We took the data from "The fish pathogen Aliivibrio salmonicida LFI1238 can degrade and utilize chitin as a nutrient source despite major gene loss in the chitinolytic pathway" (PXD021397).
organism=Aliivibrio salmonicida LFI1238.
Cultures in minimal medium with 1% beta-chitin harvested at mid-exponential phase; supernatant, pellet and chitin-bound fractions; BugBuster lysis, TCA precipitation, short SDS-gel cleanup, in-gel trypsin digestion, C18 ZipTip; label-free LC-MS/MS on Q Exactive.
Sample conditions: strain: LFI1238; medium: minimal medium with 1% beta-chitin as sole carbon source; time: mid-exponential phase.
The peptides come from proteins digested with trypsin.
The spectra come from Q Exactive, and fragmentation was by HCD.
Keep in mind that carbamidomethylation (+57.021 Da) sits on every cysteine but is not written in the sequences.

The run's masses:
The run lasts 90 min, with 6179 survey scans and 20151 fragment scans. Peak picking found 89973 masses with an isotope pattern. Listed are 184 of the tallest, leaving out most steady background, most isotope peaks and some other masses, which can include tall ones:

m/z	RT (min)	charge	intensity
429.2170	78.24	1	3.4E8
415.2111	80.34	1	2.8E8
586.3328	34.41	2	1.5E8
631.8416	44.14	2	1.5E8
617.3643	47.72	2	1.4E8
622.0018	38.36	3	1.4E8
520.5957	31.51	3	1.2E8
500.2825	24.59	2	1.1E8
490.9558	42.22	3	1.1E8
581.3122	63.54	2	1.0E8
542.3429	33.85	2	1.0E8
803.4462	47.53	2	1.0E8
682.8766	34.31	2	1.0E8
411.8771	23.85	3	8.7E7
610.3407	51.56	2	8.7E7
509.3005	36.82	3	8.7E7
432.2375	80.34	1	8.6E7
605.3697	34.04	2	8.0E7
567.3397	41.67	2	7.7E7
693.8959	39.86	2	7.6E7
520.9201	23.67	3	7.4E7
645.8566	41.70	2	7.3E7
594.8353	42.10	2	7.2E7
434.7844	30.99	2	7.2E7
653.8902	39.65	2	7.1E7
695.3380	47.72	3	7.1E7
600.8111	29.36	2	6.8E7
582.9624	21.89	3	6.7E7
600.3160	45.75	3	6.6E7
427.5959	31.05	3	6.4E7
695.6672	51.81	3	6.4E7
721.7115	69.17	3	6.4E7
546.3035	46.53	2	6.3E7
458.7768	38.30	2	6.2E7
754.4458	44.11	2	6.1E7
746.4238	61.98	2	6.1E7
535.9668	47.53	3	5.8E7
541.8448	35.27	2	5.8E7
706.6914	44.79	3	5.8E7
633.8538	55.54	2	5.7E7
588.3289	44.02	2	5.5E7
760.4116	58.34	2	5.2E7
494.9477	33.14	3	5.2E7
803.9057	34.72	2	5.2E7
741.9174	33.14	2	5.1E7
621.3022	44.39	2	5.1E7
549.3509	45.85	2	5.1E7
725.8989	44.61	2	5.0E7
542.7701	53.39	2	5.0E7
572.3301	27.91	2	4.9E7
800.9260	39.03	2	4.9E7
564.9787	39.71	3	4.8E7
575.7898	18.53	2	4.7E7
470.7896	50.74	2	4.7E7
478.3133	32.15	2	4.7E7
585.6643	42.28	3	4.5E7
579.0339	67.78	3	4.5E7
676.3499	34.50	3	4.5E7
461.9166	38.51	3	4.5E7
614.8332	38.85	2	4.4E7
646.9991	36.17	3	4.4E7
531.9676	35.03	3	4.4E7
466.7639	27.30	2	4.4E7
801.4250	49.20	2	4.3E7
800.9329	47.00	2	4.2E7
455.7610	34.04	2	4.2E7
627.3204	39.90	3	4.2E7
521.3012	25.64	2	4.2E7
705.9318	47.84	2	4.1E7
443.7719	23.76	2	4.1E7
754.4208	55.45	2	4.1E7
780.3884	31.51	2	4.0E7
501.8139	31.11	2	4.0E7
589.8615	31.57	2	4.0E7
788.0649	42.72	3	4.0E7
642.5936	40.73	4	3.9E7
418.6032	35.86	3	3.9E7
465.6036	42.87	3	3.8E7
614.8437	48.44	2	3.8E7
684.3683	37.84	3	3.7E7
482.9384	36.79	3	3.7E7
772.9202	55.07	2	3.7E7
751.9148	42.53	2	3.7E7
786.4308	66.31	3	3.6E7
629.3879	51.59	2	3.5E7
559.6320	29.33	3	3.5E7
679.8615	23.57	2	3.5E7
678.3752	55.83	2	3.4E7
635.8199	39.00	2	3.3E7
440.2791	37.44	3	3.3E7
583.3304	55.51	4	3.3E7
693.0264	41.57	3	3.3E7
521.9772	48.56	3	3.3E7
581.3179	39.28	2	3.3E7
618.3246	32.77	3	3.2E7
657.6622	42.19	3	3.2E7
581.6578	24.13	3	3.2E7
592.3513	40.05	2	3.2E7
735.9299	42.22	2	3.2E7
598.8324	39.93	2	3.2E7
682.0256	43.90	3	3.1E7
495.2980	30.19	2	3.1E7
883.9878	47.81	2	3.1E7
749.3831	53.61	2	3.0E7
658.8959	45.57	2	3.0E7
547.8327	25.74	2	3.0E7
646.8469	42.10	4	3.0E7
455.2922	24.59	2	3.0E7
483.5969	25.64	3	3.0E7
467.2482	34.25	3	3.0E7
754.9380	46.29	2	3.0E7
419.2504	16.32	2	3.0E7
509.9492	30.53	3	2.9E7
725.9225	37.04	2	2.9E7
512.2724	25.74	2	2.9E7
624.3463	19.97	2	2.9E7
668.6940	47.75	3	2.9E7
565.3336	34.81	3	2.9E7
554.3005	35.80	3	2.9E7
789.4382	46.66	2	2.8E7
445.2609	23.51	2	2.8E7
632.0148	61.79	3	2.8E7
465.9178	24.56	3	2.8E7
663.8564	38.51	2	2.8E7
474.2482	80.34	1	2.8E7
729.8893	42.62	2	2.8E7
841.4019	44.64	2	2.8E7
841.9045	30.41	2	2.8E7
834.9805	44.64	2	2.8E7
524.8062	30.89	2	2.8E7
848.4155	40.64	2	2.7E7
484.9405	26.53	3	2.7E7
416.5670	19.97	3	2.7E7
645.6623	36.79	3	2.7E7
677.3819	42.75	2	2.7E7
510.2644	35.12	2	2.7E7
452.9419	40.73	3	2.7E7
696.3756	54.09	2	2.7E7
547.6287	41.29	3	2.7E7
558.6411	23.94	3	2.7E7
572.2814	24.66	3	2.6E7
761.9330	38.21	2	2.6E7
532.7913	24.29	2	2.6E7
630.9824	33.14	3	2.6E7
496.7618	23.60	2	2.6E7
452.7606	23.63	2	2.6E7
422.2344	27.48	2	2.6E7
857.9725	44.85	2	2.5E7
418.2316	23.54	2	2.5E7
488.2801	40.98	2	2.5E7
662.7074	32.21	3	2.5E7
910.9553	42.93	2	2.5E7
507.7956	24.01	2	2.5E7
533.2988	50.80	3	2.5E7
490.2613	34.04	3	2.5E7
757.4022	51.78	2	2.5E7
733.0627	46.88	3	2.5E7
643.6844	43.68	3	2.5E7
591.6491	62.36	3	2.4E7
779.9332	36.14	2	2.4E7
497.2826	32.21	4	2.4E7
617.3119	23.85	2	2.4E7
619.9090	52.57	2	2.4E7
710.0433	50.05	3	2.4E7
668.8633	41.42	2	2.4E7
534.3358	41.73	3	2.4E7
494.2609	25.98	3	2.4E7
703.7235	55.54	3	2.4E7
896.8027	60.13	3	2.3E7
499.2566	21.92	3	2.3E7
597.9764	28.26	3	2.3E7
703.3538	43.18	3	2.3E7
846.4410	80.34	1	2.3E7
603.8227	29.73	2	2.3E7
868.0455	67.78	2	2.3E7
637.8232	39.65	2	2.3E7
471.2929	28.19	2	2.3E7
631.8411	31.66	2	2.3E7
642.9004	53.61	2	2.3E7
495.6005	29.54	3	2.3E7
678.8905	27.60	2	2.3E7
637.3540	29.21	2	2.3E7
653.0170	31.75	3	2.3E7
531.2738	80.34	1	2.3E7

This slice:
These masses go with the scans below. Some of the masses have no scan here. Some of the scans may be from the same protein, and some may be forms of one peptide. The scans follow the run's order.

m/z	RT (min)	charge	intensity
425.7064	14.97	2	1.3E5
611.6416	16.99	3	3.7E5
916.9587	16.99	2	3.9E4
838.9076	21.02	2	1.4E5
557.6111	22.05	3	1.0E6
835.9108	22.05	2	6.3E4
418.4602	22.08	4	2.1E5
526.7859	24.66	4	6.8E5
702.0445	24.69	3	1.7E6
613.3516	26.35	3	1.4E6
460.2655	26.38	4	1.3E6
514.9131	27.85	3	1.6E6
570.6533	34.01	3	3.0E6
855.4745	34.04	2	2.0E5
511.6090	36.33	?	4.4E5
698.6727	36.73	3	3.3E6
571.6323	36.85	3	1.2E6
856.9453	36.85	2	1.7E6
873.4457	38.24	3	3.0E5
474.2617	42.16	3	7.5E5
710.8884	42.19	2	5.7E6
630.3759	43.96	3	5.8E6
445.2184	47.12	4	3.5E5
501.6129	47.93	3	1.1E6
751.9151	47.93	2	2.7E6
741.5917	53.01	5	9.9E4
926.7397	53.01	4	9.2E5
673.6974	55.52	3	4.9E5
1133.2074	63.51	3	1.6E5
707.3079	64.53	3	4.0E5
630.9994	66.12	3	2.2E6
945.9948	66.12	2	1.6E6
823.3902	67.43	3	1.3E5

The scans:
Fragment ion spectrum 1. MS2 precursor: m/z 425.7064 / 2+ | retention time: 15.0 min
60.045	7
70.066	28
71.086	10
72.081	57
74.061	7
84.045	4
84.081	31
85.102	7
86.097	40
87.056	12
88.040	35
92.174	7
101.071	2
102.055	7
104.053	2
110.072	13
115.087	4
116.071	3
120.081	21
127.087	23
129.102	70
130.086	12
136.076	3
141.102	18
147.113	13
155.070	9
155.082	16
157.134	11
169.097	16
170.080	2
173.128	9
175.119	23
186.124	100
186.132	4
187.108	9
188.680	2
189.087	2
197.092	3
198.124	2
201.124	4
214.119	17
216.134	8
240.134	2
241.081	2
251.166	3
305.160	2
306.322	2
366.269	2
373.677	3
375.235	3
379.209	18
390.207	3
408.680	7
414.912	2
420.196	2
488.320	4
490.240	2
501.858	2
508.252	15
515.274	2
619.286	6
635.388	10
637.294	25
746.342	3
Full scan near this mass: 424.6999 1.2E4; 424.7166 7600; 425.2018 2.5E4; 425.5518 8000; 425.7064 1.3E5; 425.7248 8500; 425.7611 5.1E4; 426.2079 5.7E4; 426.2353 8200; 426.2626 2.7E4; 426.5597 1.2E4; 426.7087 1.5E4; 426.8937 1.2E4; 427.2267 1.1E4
Fragment matches:
a2	186.12
imm. V	72.08
y5	637.29
y1	175.12
imm. F	120.08
y3	379.21
b2	214.12
y4	508.25
a1	87.06
imm. E	102.06
y5-H2O	619.29
imm. E-H2O	84.05
b2-NH3	197.09
y4-H2O	490.24
y2-NH3	305.16
Plausible peptides:
- NVEEGFR | 0.70

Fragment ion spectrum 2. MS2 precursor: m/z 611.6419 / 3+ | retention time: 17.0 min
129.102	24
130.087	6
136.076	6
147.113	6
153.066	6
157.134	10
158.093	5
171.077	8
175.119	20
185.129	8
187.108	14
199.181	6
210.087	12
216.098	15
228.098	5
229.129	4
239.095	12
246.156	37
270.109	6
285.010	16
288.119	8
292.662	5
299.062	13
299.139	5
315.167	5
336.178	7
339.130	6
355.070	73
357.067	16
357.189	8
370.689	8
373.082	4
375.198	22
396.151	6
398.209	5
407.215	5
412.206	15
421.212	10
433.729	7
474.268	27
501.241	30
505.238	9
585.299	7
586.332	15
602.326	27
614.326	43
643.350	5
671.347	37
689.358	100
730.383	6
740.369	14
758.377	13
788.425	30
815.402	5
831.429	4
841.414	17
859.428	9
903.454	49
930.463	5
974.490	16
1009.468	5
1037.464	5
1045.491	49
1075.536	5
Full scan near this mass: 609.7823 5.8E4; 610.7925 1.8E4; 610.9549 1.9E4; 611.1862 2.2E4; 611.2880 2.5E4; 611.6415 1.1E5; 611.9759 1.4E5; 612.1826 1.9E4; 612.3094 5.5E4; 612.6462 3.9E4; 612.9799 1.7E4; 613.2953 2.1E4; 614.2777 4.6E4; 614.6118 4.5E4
Fragment matches:
y6	689.36
y8	903.45
b11	1045.49
b6	614.33
y2	246.16
b7	671.35
b5	501.24
y7	788.43
y5	602.33
y4	474.27
y3	375.20
y1	175.12
b9-H2O	841.41
y9	974.49
a6	586.33
SQ internal	216.10
VS internal	187.11
b8-H2O	740.37
b8	758.38
b9-H2O++	421.21
b9	859.43
AES internal	288.12
b3	357.19
b8-H2O++	370.69
b7++	336.18
y5-NH3	585.30
a8	730.38
AES-H2O internal	270.11
y5-H2O++	292.66
VSQ internal	315.17
y1-NH3	158.09
a7	643.35
y10	1075.54
b10	930.46
y2-NH3	229.13
a9	831.43
Plausible peptides:
- RAESGIGSTADVSQVEAR | 0.99

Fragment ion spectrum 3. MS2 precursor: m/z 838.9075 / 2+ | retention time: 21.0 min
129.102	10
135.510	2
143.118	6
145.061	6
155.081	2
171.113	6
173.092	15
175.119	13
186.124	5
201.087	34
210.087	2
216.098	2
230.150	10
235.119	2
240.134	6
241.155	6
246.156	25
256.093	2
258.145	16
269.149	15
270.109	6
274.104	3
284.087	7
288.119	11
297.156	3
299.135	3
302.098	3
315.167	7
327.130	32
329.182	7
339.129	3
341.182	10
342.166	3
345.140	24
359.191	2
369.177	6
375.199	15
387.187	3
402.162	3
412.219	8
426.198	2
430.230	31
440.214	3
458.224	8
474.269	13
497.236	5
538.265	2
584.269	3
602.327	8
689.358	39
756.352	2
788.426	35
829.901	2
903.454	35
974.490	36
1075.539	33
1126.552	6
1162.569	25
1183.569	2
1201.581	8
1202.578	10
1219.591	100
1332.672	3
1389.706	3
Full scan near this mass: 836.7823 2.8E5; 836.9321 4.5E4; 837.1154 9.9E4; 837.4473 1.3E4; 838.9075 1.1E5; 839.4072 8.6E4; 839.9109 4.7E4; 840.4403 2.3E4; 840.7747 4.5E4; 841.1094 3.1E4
Relative to scan 2, this peptide measures about 156.10 Da lighter. The peaks in common include scan 2's y3, y4, y5, y6, y7, y8, y9 and y10. Shifted by that mass: scan 2's b3 to 201.09 (b2 here), b5 to 345.14 (b4 here), b6 to 458.22 (b5 here).
Fragment matches:
y12	1219.59
y6	689.36
y9	974.49
y8	903.45
y7	788.43
b2	201.09
y10	1075.54
b4-H2O	327.13
a5	430.23
y11	1162.57
y2	246.16
b4	345.14
SGI internal	258.15
y3	375.20
a2	173.09
y4	474.27
y1	175.12
b3	288.12
y12-H2O 13C	1202.58
b5	458.22
y12-H2O	1201.58
y5	602.33
VSQ internal	315.17
GI-CO internal	143.12
GI internal	171.11
SG internal	145.06
b3-H2O	270.11
SGI-H2O internal	240.13
b6-H2O	497.24
b7-H2O	584.27
y13	1332.67
b5-H2O	440.21
ESG internal	274.10
ESGI internal	387.19
VSQ-H2O internal	297.16
y14	1389.71
b9-H2O	756.35
IGST internal	359.19
p-H2O++	829.90
SQ internal	216.10
ESG-H2O internal	256.09
Plausible peptides:
- AESGIGSTADVSQVEAR | 0.99

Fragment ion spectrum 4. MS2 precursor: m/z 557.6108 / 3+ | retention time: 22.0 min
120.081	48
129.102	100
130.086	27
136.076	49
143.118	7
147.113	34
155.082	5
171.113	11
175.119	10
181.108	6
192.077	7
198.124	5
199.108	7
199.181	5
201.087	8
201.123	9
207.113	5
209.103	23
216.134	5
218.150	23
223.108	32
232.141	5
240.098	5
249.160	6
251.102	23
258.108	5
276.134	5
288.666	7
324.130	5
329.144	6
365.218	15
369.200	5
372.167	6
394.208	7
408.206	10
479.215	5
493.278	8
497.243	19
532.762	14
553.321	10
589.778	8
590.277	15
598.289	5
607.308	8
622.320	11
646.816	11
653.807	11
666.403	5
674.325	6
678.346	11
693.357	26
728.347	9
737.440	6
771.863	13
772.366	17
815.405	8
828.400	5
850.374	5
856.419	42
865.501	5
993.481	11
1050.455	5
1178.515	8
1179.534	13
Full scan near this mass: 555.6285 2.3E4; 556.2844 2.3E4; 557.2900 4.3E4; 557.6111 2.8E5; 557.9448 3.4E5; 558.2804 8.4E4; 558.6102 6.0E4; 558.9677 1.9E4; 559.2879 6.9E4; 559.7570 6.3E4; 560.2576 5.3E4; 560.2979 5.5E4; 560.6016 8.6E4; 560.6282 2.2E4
Fragment matches:
y1-H2O	129.10
imm. Y	136.08
imm. F	120.08
y7	856.42
y1	147.11
SY-CO internal	223.11
y1-NH3	130.09
y6	693.36
AH internal	209.10
y2	218.15
SY internal	251.10
y8++	497.24
y13++ 13C	772.37
y3	365.22
y10++	590.28
y9++	532.76
y13++	771.86
y10	1179.53
y5	622.32
b11++	653.81
b6	678.35
y8	993.48
y11++	646.82
b7++	408.21
y2-NH3	201.12
y12++	728.35
y4	493.28
b5	607.31
b10++	589.78
b7	815.41
AE internal	201.09
b2-NH3	199.11
AEQ internal	329.14
AH-CO internal	181.11
AHY internal	372.17
EQ internal	258.11
b2-H2O	198.12
EQ-H2O internal	240.10
DAH internal	324.13
QF internal	276.13
b2	216.13
SYLD internal	479.22
Plausible peptides:
- KSYLDAHYAEQFAK | 0.99

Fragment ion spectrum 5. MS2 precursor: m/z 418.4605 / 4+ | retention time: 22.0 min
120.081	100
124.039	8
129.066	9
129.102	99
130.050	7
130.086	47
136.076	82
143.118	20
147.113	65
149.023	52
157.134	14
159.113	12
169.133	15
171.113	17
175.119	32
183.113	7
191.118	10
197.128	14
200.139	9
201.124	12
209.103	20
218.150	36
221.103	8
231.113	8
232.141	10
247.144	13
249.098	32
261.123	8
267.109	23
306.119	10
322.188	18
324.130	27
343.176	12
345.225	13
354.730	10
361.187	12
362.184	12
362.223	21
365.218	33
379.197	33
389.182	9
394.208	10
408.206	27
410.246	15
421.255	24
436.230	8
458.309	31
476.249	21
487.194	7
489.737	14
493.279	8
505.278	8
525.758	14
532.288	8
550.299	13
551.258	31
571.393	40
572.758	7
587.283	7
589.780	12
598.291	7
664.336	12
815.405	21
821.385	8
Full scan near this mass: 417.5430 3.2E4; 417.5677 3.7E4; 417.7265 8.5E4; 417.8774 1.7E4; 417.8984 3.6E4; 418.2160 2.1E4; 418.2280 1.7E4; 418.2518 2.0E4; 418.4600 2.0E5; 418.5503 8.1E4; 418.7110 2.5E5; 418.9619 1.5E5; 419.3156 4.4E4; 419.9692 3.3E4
The same neutral mass as scan 4, in a different charge state and at about the same time. Recurring here: scan 4's b7, b7++, b10++, y1, y2, y3 and y4.
Fragment matches:
imm. F	120.08
y1-H2O	129.10
imm. Y	136.08
y1	147.11
y1-NH3	130.09
y2	218.15
y3	365.22
b3	379.20
b7++	408.21
DAH internal	324.13
b7	815.41
y4-NH3	476.25
AH internal	209.10
b8++	489.74
y4++	247.14
b10++	589.78
b3-H2O	361.19
y2-NH3	201.12
y2-H2O	200.14
y4	493.28
y3++	183.11
DAHY internal	487.19
Plausible peptides:
- KSYLDAHYAEQFAK | 0.99

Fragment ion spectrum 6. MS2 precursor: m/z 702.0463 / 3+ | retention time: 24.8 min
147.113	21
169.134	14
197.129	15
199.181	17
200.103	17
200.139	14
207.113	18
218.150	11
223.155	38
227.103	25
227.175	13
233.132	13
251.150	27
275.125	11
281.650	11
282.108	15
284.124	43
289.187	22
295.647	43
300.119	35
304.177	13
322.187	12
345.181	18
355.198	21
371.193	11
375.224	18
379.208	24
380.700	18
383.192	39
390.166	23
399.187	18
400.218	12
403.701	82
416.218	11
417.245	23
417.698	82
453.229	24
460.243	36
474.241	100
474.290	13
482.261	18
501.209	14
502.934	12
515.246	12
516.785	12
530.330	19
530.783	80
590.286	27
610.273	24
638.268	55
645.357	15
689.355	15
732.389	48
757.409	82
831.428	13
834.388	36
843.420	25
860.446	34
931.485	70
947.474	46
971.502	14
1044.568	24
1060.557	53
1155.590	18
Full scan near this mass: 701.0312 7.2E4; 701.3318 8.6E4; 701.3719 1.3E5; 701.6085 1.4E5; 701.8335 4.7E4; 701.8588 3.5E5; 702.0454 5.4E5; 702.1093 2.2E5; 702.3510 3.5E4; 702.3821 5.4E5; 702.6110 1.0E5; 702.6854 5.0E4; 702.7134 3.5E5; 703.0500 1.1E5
Fragment matches:
b8++	474.24
b7++	417.70
b9++	530.78
y9	931.49
b5	638.27
b9	1060.56
y7	732.39
b8	947.47
b7	834.39
y8	860.45
y8-NH3	843.42
y10	1044.57
a5	610.27
y4	417.25
y3	289.19
y1	147.11
y5	530.33
a2	207.11
AQ internal	200.10
IL-CO internal	199.18
y6	645.36
PV internal	197.13
y2-H2O	200.14
b4	501.21
PV-CO internal	169.13
IL internal	227.18
y4-NH3	400.22
y2	218.15
HH internal	275.13
Plausible peptides:
- AYEHHPVILIAQSDIQAAK | 0.99
Probably co-isolated: HIAMHVAASKPEYVNPSDVPADVVEK/4 at m/z 701.61, with b2 251.15, b3 322.19, y3 375.22, b4 453.23, y4 474.29, b5 590.29, b6 689.36, y7 757.41, b8 831.43, y9 971.50, y11 1155.59

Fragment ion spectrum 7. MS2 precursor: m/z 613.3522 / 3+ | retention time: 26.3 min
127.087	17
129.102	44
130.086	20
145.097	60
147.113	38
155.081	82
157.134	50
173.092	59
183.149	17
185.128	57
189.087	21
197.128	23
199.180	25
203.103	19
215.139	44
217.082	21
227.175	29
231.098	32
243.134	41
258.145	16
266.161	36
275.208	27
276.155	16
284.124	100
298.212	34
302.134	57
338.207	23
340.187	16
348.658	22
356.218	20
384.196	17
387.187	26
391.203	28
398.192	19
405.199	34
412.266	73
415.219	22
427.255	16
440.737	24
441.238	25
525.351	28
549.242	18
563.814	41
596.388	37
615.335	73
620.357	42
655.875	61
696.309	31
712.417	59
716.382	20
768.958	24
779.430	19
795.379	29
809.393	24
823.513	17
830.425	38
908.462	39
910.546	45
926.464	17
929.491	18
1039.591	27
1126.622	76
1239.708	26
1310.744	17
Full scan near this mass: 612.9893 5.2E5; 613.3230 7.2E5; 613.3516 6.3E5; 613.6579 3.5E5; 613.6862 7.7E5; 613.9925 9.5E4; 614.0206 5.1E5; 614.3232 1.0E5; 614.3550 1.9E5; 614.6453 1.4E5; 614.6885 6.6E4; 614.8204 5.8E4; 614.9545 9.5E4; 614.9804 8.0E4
Fragment matches:
b3-H2O	284.12
b2-H2O	155.08
y10	1126.62
y3	412.27
y12++	655.88
a2	145.10
b2	173.09
LA internal	185.13
b3	302.13
LA-CO internal	157.13
y8	910.55
y1-H2O	129.10
EI-CO internal	215.14
y11++	620.36
y10++	563.81
EI internal	243.13
y1	147.11
y5	596.39
HK internal	266.16
ILA internal	298.21
TE internal	231.10
IL internal	227.18
y4	525.35
y2	275.21
y9	1039.59
y11	1239.71
IL-CO internal	199.18
y14++	768.96
EIL-H2O internal	338.21
b4	415.22
SE internal	217.08
SE-CO internal	189.09
EIL internal	356.22
y1-NH3	130.09
TE-CO internal	203.10
y12	1310.74
y7	823.51
EILA internal	427.26
Plausible peptides:
- ATEILALSESNLAIHKK | 0.99
Probably co-isolated: VPGQHEFIVNTPIEEK/3 at m/z 612.99, with b2 197.13, y2 276.16, y3 405.20, y5 615.34, y6 716.38, b7 795.38, y7 830.43, b8 908.46, y8 929.49

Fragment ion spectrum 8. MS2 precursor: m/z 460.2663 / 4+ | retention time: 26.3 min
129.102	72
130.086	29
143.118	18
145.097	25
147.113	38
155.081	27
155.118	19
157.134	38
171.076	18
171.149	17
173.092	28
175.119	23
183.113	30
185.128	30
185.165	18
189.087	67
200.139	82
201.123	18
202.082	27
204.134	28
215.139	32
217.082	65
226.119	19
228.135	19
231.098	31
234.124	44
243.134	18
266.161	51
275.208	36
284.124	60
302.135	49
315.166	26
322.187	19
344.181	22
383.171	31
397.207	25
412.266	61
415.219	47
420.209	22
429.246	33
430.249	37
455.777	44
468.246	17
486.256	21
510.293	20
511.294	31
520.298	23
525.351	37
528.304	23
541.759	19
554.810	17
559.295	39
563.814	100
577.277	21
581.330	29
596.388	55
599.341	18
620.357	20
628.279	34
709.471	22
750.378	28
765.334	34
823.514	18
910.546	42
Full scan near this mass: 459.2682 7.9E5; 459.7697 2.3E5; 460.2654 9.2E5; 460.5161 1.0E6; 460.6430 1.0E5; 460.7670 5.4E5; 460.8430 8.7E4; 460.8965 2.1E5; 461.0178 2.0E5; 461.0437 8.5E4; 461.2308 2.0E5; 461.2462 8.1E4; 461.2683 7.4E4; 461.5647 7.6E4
Same neutral mass as scan 7, at another charge and at about the same time. Shared peaks include scan 7's y2, y3, y4, y5, y7, y8, y10++ and y11++.
Fragment matches:
y10++	563.81
NL-CO internal	200.14
y1-H2O	129.10
SE-CO internal	189.09
SE internal	217.08
y3	412.27
b3-H2O	284.12
y5	596.39
HK internal	266.16
b3	302.14
b4	415.22
y8++	455.78
y8	910.55
y1	147.11
LA-CO internal	157.13
y4	525.35
y2	275.21
EI-CO internal	215.14
y9-H2O++	511.29
TE internal	231.10
LS-H2O internal	183.11
LA internal	185.13
b6-H2O	581.33
y1-NH3	130.09
b2	173.09
b2-H2O	155.08
SN internal	202.08
SNL internal	315.17
b4-H2O	397.21
a2	145.10
b5	528.30
y9++	520.30
TEI internal	344.18
y6	709.47
b5-H2O	510.29
y11++	620.36
NL internal	228.14
AIH internal	322.19
EI internal	243.13
b6	599.34
LS internal	201.12
y7	823.51
y10-H2O++	554.81
Plausible peptides:
- ATEILALSESNLAIHKK | 0.99

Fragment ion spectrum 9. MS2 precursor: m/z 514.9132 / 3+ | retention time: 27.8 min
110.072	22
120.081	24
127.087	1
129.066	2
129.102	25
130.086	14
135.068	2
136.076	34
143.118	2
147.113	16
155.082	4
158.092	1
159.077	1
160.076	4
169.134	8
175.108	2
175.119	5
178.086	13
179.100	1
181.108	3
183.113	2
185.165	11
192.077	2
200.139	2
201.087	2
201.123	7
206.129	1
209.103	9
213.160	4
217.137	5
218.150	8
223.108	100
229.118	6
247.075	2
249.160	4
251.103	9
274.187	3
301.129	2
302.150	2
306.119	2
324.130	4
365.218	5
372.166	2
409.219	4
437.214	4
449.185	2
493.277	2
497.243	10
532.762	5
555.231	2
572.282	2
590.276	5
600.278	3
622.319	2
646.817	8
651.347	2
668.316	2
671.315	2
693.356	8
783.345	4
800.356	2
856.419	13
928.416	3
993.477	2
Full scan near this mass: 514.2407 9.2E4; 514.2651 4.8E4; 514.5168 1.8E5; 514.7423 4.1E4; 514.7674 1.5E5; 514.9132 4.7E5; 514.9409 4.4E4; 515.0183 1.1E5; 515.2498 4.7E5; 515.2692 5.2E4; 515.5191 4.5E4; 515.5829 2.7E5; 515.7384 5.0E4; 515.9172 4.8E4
Compared with scan 4, the neutral mass is about 128.09 Da lighter. Shared peaks include scan 4's y5, y6, y7, y8, y8++, y9++, y10++ and y11++.
Fragment matches:
a2	223.11
imm. Y	136.08
y1-H2O	129.10
imm. F	120.08
imm. H	110.07
y1	147.11
y1-NH3	130.09
y7	856.42
y8++	497.24
AH internal	209.10
b2	251.10
y6	693.36
y2	218.15
y11++	646.82
y2-NH3	201.12
LD internal	229.12
y9++	532.76
y10++	590.28
y3	365.22
LDAH internal	437.21
DAH internal	324.13
AH-CO internal	181.11
y4	493.28
y5	622.32
y3++	183.11
HY internal	301.13
AHY internal	372.17
y8	993.48
AE internal	201.09
y2-H2O	200.14
Plausible peptides:
- SYLDAHYAEQFAK | 0.99

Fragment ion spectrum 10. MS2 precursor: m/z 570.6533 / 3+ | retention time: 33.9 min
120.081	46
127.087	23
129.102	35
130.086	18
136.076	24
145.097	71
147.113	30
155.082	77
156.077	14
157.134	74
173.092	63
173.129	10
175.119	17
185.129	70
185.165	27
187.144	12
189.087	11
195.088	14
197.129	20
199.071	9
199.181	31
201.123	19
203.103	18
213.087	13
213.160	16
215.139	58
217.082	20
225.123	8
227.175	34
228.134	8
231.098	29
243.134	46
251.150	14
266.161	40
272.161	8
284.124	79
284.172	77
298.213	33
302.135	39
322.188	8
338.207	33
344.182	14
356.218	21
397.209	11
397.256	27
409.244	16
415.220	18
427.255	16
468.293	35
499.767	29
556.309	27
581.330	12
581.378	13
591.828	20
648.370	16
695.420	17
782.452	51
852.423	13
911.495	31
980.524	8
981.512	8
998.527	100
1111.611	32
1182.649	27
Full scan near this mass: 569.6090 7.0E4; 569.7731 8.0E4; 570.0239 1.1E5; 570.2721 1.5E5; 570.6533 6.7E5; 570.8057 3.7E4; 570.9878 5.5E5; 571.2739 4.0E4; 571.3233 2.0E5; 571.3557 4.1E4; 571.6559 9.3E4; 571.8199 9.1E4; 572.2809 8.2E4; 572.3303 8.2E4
Against scan 7, the neutral mass is about 128.10 Da lighter. Shared peaks include scan 7's b2, b3, b4 and y1. Shifted by that mass: scan 7's y3 to 284.17 (y2 here), y4 to 397.26 (y3 here), y5 to 468.29 (y4 here), y7 to 695.42 (y6 here), y8 to 782.45 (y7 here).
Fragment matches:
y9	998.53
b3-H2O	284.12
y2	284.17
b2-H2O	155.08
LA-CO internal	157.13
a2	145.10
LA internal	185.13
b2	173.09
EI-CO internal	215.14
y7	782.45
EI internal	243.13
y2-H2O	266.16
b3	302.14
y4	468.29
y1-H2O	129.10
IL internal	227.18
EIL-H2O internal	338.21
ILA internal	298.21
y10	1111.61
y8	911.50
IL-CO internal	199.18
y1	147.11
TE internal	231.10
y9++	499.77
y10++	556.31
y11	1182.65
y3	397.26
EIL internal	356.22
SE internal	217.08
y11++	591.83
LS internal	201.12
TE-CO internal	203.10
y1-NH3	130.09
b4	415.22
y6	695.42
y12++	648.37
EILA internal	427.26
IH internal	251.15
TEI internal	344.18
TE-H2O internal	213.09
y5	581.38
b6-H2O	581.33
b4-H2O	397.21
SE-CO internal	189.09
LS-CO internal	173.13
SE-H2O internal	199.07
AIH internal	322.19
NL internal	228.13
ALS internal	272.16
y9-H2O	980.52
EI-H2O internal	225.12
Plausible peptides:
- ATEILALSESNLAIHK | 0.99

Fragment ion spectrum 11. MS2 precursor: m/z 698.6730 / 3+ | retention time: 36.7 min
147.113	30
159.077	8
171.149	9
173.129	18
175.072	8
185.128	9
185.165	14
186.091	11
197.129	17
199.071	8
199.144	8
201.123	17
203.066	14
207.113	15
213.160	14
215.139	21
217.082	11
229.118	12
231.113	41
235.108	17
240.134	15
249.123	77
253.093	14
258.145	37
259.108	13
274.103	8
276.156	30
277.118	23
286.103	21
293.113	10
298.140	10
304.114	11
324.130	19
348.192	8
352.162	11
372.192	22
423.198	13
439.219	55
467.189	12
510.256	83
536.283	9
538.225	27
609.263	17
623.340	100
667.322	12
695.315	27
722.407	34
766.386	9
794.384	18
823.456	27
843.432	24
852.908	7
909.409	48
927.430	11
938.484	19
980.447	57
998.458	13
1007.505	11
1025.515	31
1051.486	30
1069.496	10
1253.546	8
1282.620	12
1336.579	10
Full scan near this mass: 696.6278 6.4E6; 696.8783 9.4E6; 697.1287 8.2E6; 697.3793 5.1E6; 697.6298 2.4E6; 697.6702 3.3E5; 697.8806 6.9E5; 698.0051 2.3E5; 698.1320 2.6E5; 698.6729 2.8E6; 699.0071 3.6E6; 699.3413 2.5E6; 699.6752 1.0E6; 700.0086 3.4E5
Fragment matches:
y5	623.34
y4	510.26
a2	249.12
b9-H2O	980.45
y3	439.22
b8-H2O	909.41
y2-H2O	258.15
y6	722.41
y9	1025.52
y2	276.16
y1	147.11
b10-H2O	1051.49
b6-H2O	695.32
y7	823.46
b2	277.12
b3-H2O	372.19
SDT-H2O internal	286.10
ADH internal	324.13
y8	938.48
TV-CO internal	173.13
b7-H2O	794.38
TV internal	201.12
AY internal	235.11
AY-CO internal	207.11
SD internal	203.07
VI-CO internal	185.17
DH internal	253.09
VI internal	213.16
ADHV internal	423.20
b2-H2O	259.11
b9	998.46
DHVD internal	467.19
y12	1282.62
SDT internal	304.11
y9-H2O	1007.51
DT internal	217.08
DHV internal	352.16
b8	927.43
YE internal	293.11
b10	1069.50
LA internal	185.13
ASD internal	274.10
IAY internal	348.19
AS internal	159.08
SD-CO internal	175.07
b12-H2O	1253.55
DT-H2O internal	199.07
y16++	852.91
Plausible peptides:
- EFLADHVDAASDTVIAYEK | 0.99

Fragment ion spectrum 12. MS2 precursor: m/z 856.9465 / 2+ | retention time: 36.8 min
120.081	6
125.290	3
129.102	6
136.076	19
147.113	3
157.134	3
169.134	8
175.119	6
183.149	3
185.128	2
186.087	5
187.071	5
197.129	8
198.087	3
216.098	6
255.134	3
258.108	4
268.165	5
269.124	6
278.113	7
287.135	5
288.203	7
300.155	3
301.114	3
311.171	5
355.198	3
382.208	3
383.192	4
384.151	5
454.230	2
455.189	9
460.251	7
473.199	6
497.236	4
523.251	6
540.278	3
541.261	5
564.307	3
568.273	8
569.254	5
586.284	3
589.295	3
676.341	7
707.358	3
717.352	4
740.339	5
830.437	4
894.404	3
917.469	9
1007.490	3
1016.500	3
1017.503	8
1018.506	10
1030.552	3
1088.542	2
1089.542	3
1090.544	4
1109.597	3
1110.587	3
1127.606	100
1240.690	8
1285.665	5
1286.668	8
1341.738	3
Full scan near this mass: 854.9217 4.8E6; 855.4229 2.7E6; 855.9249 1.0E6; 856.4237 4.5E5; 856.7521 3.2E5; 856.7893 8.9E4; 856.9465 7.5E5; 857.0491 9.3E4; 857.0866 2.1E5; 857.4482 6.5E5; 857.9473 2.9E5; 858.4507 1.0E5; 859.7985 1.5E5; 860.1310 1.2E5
Fragment matches:
y10	1127.61
y8	917.47
b5-H2O	455.19
y11	1240.69
b6-H2O	568.27
y4	460.25
y1	175.12
b5	473.20
NT internal	216.10
b2	187.07
y2-NH3	287.14
b6-NH3	569.25
AN internal	186.09
y6	717.35
y7	830.44
b3	258.11
b6	586.28
y10++	564.31
NT-H2O internal	198.09
y12	1341.74
y9	1030.55
y10-NH3	1110.59
y5	589.30
y10-H2O	1109.60
DAN internal	301.11
Plausible peptides:
- ADANTLPLSLQEGVER | 0.99

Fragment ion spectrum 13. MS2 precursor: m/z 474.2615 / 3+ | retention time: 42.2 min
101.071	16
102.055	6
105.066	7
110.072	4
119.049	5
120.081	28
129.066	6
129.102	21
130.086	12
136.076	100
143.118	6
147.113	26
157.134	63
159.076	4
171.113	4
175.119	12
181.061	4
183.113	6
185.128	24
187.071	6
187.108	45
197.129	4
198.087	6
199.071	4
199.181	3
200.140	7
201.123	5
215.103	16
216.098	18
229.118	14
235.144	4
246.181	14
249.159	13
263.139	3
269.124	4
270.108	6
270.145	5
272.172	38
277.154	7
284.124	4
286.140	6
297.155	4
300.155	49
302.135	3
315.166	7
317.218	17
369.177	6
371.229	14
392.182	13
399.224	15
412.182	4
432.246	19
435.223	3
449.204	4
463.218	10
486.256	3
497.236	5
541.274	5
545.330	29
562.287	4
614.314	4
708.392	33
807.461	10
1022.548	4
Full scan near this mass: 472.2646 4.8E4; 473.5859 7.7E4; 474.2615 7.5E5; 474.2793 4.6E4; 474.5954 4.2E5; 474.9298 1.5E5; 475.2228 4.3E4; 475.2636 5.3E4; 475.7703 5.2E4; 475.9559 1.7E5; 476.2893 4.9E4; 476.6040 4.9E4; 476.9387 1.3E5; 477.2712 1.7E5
Fragment matches:
imm. Y	136.08
a2	157.13
b3	300.16
VS internal	187.11
y6	708.39
y5	545.33
y1	147.11
b2	185.13
y1-H2O	129.10
y4	432.25
SQ internal	216.10
y3	317.22
imm. Q	101.07
DV internal	215.10
b4	399.22
y2	246.18
LD internal	229.12
a4	371.23
YL-CO internal	249.16
YLD internal	392.18
y1-NH3	130.09
YLDA internal	463.22
y7	807.46
YL internal	277.15
VSQ internal	315.17
DA internal	187.07
SQ-H2O internal	198.09
AV-CO internal	143.12
DAV internal	286.14
LD-CO internal	201.12
VY-CO internal	235.14
VSQ-H2O internal	297.16
DVS-H2O internal	284.12
AV internal	171.11
b6	614.31
y9	1022.55
DA-CO internal	159.08
b5	486.26
DVS internal	302.14
VY internal	263.14
Plausible peptides:
- ALDVSQVYLDAVK | 0.99

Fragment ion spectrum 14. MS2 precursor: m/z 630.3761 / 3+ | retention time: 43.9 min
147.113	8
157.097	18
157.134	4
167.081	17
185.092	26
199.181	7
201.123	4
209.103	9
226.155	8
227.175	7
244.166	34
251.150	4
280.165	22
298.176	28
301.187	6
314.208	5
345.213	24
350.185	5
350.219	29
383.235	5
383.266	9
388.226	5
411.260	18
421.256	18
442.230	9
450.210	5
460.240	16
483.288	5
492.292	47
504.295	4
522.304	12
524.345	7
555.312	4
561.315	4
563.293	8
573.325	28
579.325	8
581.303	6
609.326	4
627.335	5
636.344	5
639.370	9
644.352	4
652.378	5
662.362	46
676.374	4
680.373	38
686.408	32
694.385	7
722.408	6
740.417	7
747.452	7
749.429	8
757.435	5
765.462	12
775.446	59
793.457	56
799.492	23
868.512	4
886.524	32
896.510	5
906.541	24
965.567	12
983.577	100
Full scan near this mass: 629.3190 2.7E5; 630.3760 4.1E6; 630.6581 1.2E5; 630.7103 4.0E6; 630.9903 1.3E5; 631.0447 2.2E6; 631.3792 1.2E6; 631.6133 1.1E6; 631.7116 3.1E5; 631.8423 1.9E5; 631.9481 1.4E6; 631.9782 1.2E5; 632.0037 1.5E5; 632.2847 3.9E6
Fragment matches:
y9	983.58
b8-H2O	775.45
b8	793.46
y9++	492.29
b7-H2O	662.36
b7	680.37
y2	244.17
y6	686.41
y8	886.52
b3	350.22
IPS internal	298.18
y5	573.33
PS internal	185.09
b9	906.54
y3	345.21
y7	799.49
IPS-H2O internal	280.17
PS-CO internal	157.10
LIPS internal	411.26
b4	421.26
PS-H2O internal	167.08
y4	460.24
y9-H2O	965.57
b5	522.30
a8	765.46
HA internal	209.10
y4-H2O	442.23
PSLLID internal	639.37
y2-H2O	226.16
b6	579.33
y1	147.11
LI-CO internal	199.18
PSLLI internal	524.35
LI internal	227.18
y9-H2O++	483.29
b8-H2O++	388.23
a7	652.38
SLL internal	314.21
y8-H2O	868.51
y5-H2O	555.31
SL internal	201.12
b6-H2O	561.32
LH internal	251.15
b5-H2O	504.30
Plausible peptides:
- VLHATGTLIPSLLIDTPK | 0.99

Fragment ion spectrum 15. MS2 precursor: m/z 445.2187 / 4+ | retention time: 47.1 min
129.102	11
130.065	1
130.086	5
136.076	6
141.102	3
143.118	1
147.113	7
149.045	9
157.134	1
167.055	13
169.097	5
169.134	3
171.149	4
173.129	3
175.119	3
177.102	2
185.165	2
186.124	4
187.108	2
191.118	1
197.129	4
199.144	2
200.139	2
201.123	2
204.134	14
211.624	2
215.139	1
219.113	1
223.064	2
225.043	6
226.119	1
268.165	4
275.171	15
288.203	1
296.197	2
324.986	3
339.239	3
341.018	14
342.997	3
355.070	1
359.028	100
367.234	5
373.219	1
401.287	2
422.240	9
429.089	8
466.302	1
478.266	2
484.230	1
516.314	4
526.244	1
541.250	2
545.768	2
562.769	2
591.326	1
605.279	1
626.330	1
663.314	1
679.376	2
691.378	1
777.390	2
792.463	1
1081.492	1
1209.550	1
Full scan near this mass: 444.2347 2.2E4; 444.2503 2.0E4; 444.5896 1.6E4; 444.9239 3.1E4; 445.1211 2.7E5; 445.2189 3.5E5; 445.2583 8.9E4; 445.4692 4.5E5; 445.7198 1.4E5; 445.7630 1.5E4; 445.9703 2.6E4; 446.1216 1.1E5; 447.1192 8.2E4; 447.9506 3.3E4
Fragment matches: no ion series assigned
Plausible peptides: no confident match

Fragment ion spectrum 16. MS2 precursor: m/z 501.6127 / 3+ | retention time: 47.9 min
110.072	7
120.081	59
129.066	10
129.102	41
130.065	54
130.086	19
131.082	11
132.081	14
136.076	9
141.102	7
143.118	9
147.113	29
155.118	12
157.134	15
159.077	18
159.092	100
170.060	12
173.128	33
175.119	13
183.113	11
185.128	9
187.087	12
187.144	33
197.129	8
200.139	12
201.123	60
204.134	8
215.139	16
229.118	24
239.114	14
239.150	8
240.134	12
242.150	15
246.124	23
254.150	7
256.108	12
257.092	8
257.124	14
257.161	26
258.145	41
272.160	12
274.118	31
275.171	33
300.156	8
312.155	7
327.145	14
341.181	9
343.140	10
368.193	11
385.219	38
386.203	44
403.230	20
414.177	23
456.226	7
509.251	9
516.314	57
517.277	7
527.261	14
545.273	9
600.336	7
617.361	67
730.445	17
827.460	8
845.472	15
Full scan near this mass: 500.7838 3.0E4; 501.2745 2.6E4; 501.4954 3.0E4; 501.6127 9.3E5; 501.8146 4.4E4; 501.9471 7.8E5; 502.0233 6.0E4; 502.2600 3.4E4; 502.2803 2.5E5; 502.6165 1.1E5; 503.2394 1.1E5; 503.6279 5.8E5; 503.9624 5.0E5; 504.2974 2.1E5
Fragment matches:
imm. W	159.09
y5	617.36
b2	201.12
y4	516.31
y3-NH3	386.20
y1-H2O	129.10
y2-NH3	258.15
y3-H2O	385.22
LT-CO internal	187.14
a2	173.13
y2	275.17
SW internal	274.12
y1	147.11
y2-H2O	257.16
LD internal	229.12
SW-CO internal	246.12
y3	403.23
y1-NH3	130.09
SA internal	159.08
y6	730.45
LT internal	215.14
AL-CO internal	157.13
LQ internal	242.15
y7	845.47
QQ internal	257.12
b5-H2O	527.26
SW-H2O internal	256.11
SAL internal	272.16
SA-CO internal	131.08
b2-H2O	183.11
b5	545.27
AL internal	185.13
LT-H2O internal	197.13
y7-H2O	827.46
ALD internal	300.16
y5-NH3	600.34
b4-H2O	456.23
a5	517.28
SAL-H2O internal	254.15
Plausible peptides:
- LSWSALDLTLQQK | 0.99

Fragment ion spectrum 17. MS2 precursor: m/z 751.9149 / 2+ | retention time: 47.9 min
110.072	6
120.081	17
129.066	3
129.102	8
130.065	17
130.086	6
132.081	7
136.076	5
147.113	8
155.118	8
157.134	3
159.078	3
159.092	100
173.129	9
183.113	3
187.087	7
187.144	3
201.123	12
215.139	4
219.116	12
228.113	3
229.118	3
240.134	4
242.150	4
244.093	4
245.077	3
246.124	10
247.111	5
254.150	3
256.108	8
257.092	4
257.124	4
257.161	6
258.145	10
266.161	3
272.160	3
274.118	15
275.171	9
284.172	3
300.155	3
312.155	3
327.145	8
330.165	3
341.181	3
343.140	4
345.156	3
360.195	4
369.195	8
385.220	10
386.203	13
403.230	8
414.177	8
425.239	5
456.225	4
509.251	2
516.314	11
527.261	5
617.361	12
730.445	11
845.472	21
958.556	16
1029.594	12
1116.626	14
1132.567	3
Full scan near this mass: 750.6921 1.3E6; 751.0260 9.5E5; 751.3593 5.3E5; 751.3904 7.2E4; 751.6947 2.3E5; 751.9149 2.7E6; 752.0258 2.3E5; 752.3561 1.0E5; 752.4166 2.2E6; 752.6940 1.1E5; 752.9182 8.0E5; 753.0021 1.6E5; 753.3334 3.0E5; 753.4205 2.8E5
Same neutral mass as scan 16, at another charge and at about the same time. The peaks in common include scan 16's b2, y1, y2, y3, y4, y5, y6 and y7.
Fragment matches:
imm. W	159.09
y7	845.47
y8	958.56
SW internal	274.12
y10	1116.63
y3-NH3	386.20
y9	1029.59
b2	201.12
y5	617.36
y4	516.31
y6	730.45
y3-H2O	385.22
y2-NH3	258.15
SW-CO internal	246.12
a2	173.13
y2	275.17
y3	403.23
y1	147.11
y1-H2O	129.10
WSA-H2O internal	327.15
SW-H2O internal	256.11
b3-H2O	369.20
y2-H2O	257.16
y1-NH3	130.09
b5-H2O	527.26
b4-H2O	456.23
LQ internal	242.15
LT internal	215.14
QQ internal	257.12
SAL internal	272.16
DLT-H2O internal	312.16
SAL-H2O internal	254.15
DLT internal	330.17
SA internal	159.08
b2-H2O	183.11
LT-CO internal	187.14
LD internal	229.12
WSA internal	345.16
ALD internal	300.16
Plausible peptides:
- LSWSALDLTLQQK | 0.99

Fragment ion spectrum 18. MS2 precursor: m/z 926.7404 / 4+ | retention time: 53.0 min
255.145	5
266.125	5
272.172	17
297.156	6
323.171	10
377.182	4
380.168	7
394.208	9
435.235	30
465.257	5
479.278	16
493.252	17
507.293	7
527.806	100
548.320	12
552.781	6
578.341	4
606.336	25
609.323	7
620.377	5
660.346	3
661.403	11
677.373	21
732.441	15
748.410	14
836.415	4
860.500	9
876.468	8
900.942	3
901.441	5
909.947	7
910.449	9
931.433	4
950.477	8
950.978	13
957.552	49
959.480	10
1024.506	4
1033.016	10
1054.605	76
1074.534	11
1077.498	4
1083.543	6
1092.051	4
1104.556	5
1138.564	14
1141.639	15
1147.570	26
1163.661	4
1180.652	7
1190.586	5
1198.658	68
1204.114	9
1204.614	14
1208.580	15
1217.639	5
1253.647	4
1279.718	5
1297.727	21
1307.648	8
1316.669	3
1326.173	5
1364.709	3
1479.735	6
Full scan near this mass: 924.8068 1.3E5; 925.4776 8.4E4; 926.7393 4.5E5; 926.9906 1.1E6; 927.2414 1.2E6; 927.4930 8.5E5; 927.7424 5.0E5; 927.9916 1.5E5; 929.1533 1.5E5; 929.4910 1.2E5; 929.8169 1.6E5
Fragment matches:
y9++	527.81
y9	1054.61
y11	1198.66
y8	957.55
y3	435.24
b21++	1147.57
b6	606.34
b7	677.37
y12	1297.73
y2	272.17
b5	493.25
y8++	479.28
y10	1141.64
y6	732.44
b22++ 13C	1204.61
b21-H2O++	1138.56
b8	748.41
b18-NH3++	950.98
y4	548.32
b20-H2O++	1074.53
y5	661.40
b18++	959.48
b19++	1033.02
PPQ internal	323.17
PPQA internal	394.21
b17++ 13C	910.45
y7	860.50
b22++	1204.11
b9	876.47
b18-H2O++	950.48
b12++	609.32
PPQAL internal	507.29
y11-H2O	1180.65
b17++	909.95
b4	380.17
b11++	552.78
b14	1479.74
b20++	1083.54
PQA internal	297.16
b17-NH3++	901.44
b3	266.13
b12	1217.64
PPQALI internal	620.38
b11	1104.56
a5	465.26
y2-NH3	255.15
y12-H2O	1279.72
a6	578.34
FTQ internal	377.18
b19-NH3++	1024.51
b23++	1253.65
b17-H2O++	900.94
b25-H2O++	1316.67
b13	1364.71
b7-NH3	660.35
Plausible peptides:
- AHGNLLAAQNNLFDTHTVFTQIVGSPPQALIYPR | 0.99

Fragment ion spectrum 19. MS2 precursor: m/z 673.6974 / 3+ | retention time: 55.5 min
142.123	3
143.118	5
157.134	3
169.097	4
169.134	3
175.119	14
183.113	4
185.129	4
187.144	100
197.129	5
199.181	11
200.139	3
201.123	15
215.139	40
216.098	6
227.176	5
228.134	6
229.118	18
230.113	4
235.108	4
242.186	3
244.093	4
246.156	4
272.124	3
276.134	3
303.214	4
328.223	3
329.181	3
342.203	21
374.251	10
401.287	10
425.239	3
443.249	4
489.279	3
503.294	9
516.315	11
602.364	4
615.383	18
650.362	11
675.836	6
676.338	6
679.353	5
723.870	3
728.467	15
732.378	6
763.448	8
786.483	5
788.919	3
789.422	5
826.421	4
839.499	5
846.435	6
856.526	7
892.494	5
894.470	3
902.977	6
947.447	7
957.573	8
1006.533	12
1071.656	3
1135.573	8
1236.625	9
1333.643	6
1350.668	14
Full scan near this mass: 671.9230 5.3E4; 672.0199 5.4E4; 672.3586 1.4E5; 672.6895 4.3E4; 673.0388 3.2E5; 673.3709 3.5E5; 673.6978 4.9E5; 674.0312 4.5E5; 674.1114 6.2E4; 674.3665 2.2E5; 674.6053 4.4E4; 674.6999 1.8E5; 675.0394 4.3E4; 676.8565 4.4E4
Fragment matches:
a2	187.14
b2	215.14
LLD internal	342.20
LD internal	229.12
LD-CO internal	201.12
y11	1350.67
y8	1006.53
LL-CO internal	199.18
y5	650.36
y3	374.25
y4	503.29
y10	1236.63
y9	1135.57
y6	763.45
LN internal	228.13
y12++	732.38
y11++ 13C	676.34
y11-NH3	1333.64
y14++	846.44
y11++	675.84
NT internal	216.10
y15++	902.98
y7	892.49
LL internal	227.18
y13++ 13C	789.42
b2-H2O	197.13
EN internal	244.09
b4	443.25
y2	303.21
b4-H2O	425.24
y13++	788.92
b3	328.22
LN-CO internal	200.14
y15-NH3++	894.47
y12-NH3++	723.87
LNT internal	329.18
Plausible peptides:
- TLLDLLNTENELFEARK | 0.99
Probably co-isolated: IKAEDDFQLTQLVDILR/3 at m/z 673.04, with y1 175.12, b2 242.19, y3 401.29, y4 516.32, y5 615.38, y6 728.47, y7 856.53, b8 947.45, y8 957.57

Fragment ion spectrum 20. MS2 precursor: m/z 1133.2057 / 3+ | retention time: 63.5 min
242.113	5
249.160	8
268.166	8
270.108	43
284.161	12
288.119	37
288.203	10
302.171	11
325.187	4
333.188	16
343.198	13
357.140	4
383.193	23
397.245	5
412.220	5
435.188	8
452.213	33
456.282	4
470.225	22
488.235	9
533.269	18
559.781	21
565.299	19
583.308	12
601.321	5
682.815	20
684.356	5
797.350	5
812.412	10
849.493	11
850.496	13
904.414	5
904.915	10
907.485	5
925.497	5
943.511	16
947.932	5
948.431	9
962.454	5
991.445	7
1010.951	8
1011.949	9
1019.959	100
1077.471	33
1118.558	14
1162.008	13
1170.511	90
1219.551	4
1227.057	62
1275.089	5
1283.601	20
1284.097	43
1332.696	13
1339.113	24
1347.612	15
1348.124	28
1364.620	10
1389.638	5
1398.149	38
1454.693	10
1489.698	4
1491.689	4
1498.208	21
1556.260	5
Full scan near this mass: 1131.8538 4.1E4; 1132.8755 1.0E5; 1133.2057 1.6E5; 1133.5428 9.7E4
Fragment matches:
y19++	1019.96
y21++	1170.51
y22++	1227.06
b3-H2O	270.11
y23++ 13C	1284.10
y25++	1398.15
b3	288.12
y20++	1077.47
y24-NH3++	1339.11
b4-H2O	383.19
b5-H2O	470.23
y27++	1498.21
y10++	559.78
y12++	682.82
y23++	1283.60
y5	533.27
y3	333.19
b9	943.51
y10	1118.56
y21-NH3++	1162.01
LTQ internal	343.20
b6-H2O	583.31
TLS-H2O internal	284.16
TLS internal	302.17
b8-H2O	812.41
y26++	1454.69
y16++ 13C	904.92
y12	1364.62
b5	488.24
y17++ 13C	948.43
y19-H2O++	1010.95
y18++	991.45
y14++	797.35
b6	601.32
y9	962.45
b9-H2O	925.50
b7-H2O	684.36
y16++	904.41
y17++	947.93
y25-NH3++	1389.64
y23-NH3++	1275.09
LTQL internal	456.28
y27-NH3++	1489.70
LTQ-H2O internal	325.19
Plausible peptides:
- DATLSLTQLIWDGSSTINDMDRTQAEAESAR selected as M+2 | 0.99

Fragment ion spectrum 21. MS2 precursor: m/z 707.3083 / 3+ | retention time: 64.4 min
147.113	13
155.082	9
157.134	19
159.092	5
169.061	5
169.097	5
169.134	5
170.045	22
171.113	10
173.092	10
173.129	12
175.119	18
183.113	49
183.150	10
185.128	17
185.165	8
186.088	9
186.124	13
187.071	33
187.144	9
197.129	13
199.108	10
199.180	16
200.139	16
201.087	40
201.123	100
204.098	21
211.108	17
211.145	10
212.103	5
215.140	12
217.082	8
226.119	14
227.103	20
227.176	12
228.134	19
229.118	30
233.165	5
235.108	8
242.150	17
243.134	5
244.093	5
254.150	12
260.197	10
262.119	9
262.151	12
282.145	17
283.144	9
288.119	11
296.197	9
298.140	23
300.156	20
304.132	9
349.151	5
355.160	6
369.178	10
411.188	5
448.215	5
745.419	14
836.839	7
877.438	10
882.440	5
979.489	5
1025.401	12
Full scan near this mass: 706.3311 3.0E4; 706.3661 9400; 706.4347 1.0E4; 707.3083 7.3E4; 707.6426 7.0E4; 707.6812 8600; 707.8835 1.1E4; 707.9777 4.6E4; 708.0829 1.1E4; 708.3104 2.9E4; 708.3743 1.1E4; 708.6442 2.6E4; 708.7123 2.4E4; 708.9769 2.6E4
Fragment matches: no ion series assigned
Plausible peptides: none found

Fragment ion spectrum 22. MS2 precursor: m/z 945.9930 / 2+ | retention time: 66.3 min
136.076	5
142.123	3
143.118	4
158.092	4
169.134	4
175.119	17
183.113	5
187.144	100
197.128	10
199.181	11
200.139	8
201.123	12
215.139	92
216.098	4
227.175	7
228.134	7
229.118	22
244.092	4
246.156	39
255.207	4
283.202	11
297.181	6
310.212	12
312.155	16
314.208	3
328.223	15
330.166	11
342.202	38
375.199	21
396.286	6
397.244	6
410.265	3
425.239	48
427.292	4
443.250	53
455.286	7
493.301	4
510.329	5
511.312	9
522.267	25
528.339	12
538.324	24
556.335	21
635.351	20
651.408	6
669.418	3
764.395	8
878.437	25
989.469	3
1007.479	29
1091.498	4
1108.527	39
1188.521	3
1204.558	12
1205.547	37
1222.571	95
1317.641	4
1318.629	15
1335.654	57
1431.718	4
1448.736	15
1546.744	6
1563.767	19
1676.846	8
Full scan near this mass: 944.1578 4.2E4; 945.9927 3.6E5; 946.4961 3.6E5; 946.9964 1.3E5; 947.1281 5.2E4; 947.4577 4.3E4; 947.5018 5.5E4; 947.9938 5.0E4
Relative to scan 19, the neutral mass is about 128.10 Da lighter. Recurring here: scan 19's b2, b3 and b4. Moved by the same mass: that scan's y2 to 175.12 (y1 here), y3 to 246.16 (y2 here), y4 to 375.20 (y3 here), y5 to 522.27 (y4 here), y6 to 635.35 (y5 here).
Fragment matches:
a2	187.14
y10	1222.57
b2	215.14
y11	1335.65
b4	443.25
b4-H2O	425.24
y2	246.16
y9	1108.53
LLD internal	342.20
y10-NH3	1205.55
y8	1007.48
y7	878.44
y4	522.27
b5-H2O	538.32
LD internal	229.12
y3	375.20
b5	556.34
y5	635.35
y13	1563.77
y1	175.12
y11-NH3	1318.63
b3	328.22
y12	1448.74
b3-H2O	310.21
LD-CO internal	201.12
y10-H2O	1204.56
a5	528.34
LL-CO internal	199.18
b2-H2O	197.13
y6	764.40
LN-CO internal	200.14
y14	1676.85
LN internal	228.13
LLDL internal	455.29
LL internal	227.18
y13-NH3	1546.74
b6-H2O	651.41
y11-H2O	1317.64
EN internal	244.09
y12-NH3	1431.72
y9-NH3	1091.50
NT internal	216.10
y1-NH3	158.09
b6	669.42
y8-H2O	989.47
Plausible peptides:
- TLLDLLNTENELFEAR | 0.99

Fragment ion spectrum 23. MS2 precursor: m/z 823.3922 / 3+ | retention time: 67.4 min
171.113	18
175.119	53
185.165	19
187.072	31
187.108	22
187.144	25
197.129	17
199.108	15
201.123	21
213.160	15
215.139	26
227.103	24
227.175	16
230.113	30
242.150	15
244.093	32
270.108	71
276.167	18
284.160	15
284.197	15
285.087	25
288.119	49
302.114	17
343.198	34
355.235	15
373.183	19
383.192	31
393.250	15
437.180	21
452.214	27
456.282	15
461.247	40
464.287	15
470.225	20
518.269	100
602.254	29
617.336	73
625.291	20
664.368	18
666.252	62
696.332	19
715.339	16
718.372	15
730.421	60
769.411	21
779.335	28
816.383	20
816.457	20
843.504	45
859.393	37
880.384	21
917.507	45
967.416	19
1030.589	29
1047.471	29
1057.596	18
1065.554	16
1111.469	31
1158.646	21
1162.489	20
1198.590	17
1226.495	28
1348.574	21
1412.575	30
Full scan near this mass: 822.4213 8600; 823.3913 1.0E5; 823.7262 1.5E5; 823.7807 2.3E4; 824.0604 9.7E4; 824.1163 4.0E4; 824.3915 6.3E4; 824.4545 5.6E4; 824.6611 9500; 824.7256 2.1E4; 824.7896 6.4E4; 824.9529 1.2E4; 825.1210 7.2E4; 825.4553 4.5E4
Fragment matches:
b3-H2O	270.11
y5	666.25
y1	175.12
b3	288.12
LTQ internal	343.20
y10	1111.47
b4-H2O	383.19
b2	187.07
y12	1412.58
y10-CH4SO	1047.47
y5-CH4SO	602.25
y11	1226.50
y6	779.34
y12-CH4SO	1348.57
y3	437.18
y7	880.38
y7-CH4SO	816.38
b5-H2O	470.23
y8	967.42
y3-CH4SO	373.18
y6-CH4SO	715.34
QLI internal	355.24
LTQL internal	456.28
Plausible peptides:
- DATLSLTQLIWDGSSTINDM(+15.99)DR | 0.99

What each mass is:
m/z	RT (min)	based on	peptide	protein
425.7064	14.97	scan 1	NVEEGFR (uncertain)	Outer membrane efflux protein (B6EQ11), if the peptide is right
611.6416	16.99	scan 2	RAESGIGSTADVSQVEAR	Outer membrane efflux protein (B6EQ11)
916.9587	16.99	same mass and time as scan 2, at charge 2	RAESGIGSTADVSQVEAR	Outer membrane efflux protein (B6EQ11)
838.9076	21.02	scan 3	AESGIGSTADVSQVEAR	Outer membrane efflux protein (B6EQ11)
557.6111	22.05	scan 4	KSYLDAHYAEQFAK	Outer membrane efflux protein (B6EQ11)
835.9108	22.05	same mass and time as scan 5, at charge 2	KSYLDAHYAEQFAK	Outer membrane efflux protein (B6EQ11)
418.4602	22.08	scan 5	KSYLDAHYAEQFAK	Outer membrane efflux protein (B6EQ11)
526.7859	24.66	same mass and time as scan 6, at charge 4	AYEHHPVILIAQSDIQAAK	Outer membrane efflux protein (B6EQ11)
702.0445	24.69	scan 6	AYEHHPVILIAQSDIQAAK	Outer membrane efflux protein (B6EQ11)
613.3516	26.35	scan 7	ATEILALSESNLAIHKK	Outer membrane efflux protein (B6EQ11)
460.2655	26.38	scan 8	ATEILALSESNLAIHKK	Outer membrane efflux protein (B6EQ11)
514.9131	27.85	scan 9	SYLDAHYAEQFAK	Outer membrane efflux protein (B6EQ11)
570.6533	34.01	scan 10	ATEILALSESNLAIHK	Outer membrane efflux protein (B6EQ11)
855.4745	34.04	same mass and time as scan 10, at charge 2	ATEILALSESNLAIHK	Outer membrane efflux protein (B6EQ11)
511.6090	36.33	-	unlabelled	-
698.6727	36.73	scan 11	EFLADHVDAASDTVIAYEK	Outer membrane efflux protein (B6EQ11)
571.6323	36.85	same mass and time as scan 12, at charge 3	ADANTLPLSLQEGVER	Outer membrane efflux protein (B6EQ11)
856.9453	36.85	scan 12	ADANTLPLSLQEGVER	Outer membrane efflux protein (B6EQ11)
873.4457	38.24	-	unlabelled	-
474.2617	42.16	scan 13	ALDVSQVYLDAVK	Outer membrane efflux protein (B6EQ11)
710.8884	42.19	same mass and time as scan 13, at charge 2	ALDVSQVYLDAVK	Outer membrane efflux protein (B6EQ11)
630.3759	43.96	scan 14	VLHATGTLIPSLLIDTPK	Outer membrane efflux protein (B6EQ11)
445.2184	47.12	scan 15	unlabelled	-
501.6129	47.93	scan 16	LSWSALDLTLQQK	Outer membrane efflux protein (B6EQ11)
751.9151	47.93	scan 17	LSWSALDLTLQQK	Outer membrane efflux protein (B6EQ11)
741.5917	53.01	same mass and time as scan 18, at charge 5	AHGNLLAAQNNLFDTHTVFTQIVGSPPQALIYPR	Outer membrane efflux protein (B6EQ11)
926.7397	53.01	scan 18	AHGNLLAAQNNLFDTHTVFTQIVGSPPQALIYPR	Outer membrane efflux protein (B6EQ11)
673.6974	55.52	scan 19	TLLDLLNTENELFEARK	Outer membrane efflux protein (B6EQ11)
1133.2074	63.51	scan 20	DATLSLTQLIWDGSSTINDMDRTQAEAESAR selected as M+2	Outer membrane efflux protein (B6EQ11)
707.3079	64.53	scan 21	unlabelled	-
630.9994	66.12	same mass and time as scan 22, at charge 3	TLLDLLNTENELFEAR	Outer membrane efflux protein (B6EQ11)
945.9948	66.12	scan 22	TLLDLLNTENELFEAR	Outer membrane efflux protein (B6EQ11)
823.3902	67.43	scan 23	DATLSLTQLIWDGSSTINDM(+15.99)DR	Outer membrane efflux protein (B6EQ11)

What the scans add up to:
- Scans 2, 3, 4, 5, 6, 7, 8, 9, 10, 11, 12, 13, 14, 16, 17, 18, 19, 20, 22 and 23: 17 peptides of Outer membrane efflux protein (VSAL_II0019, B6EQ11). These scans cover residues 90-120, 131-160, 168-185, 189-257, 340-371, 379-408 and 411-428 of its 440 residues. Scan 1 may belong here too.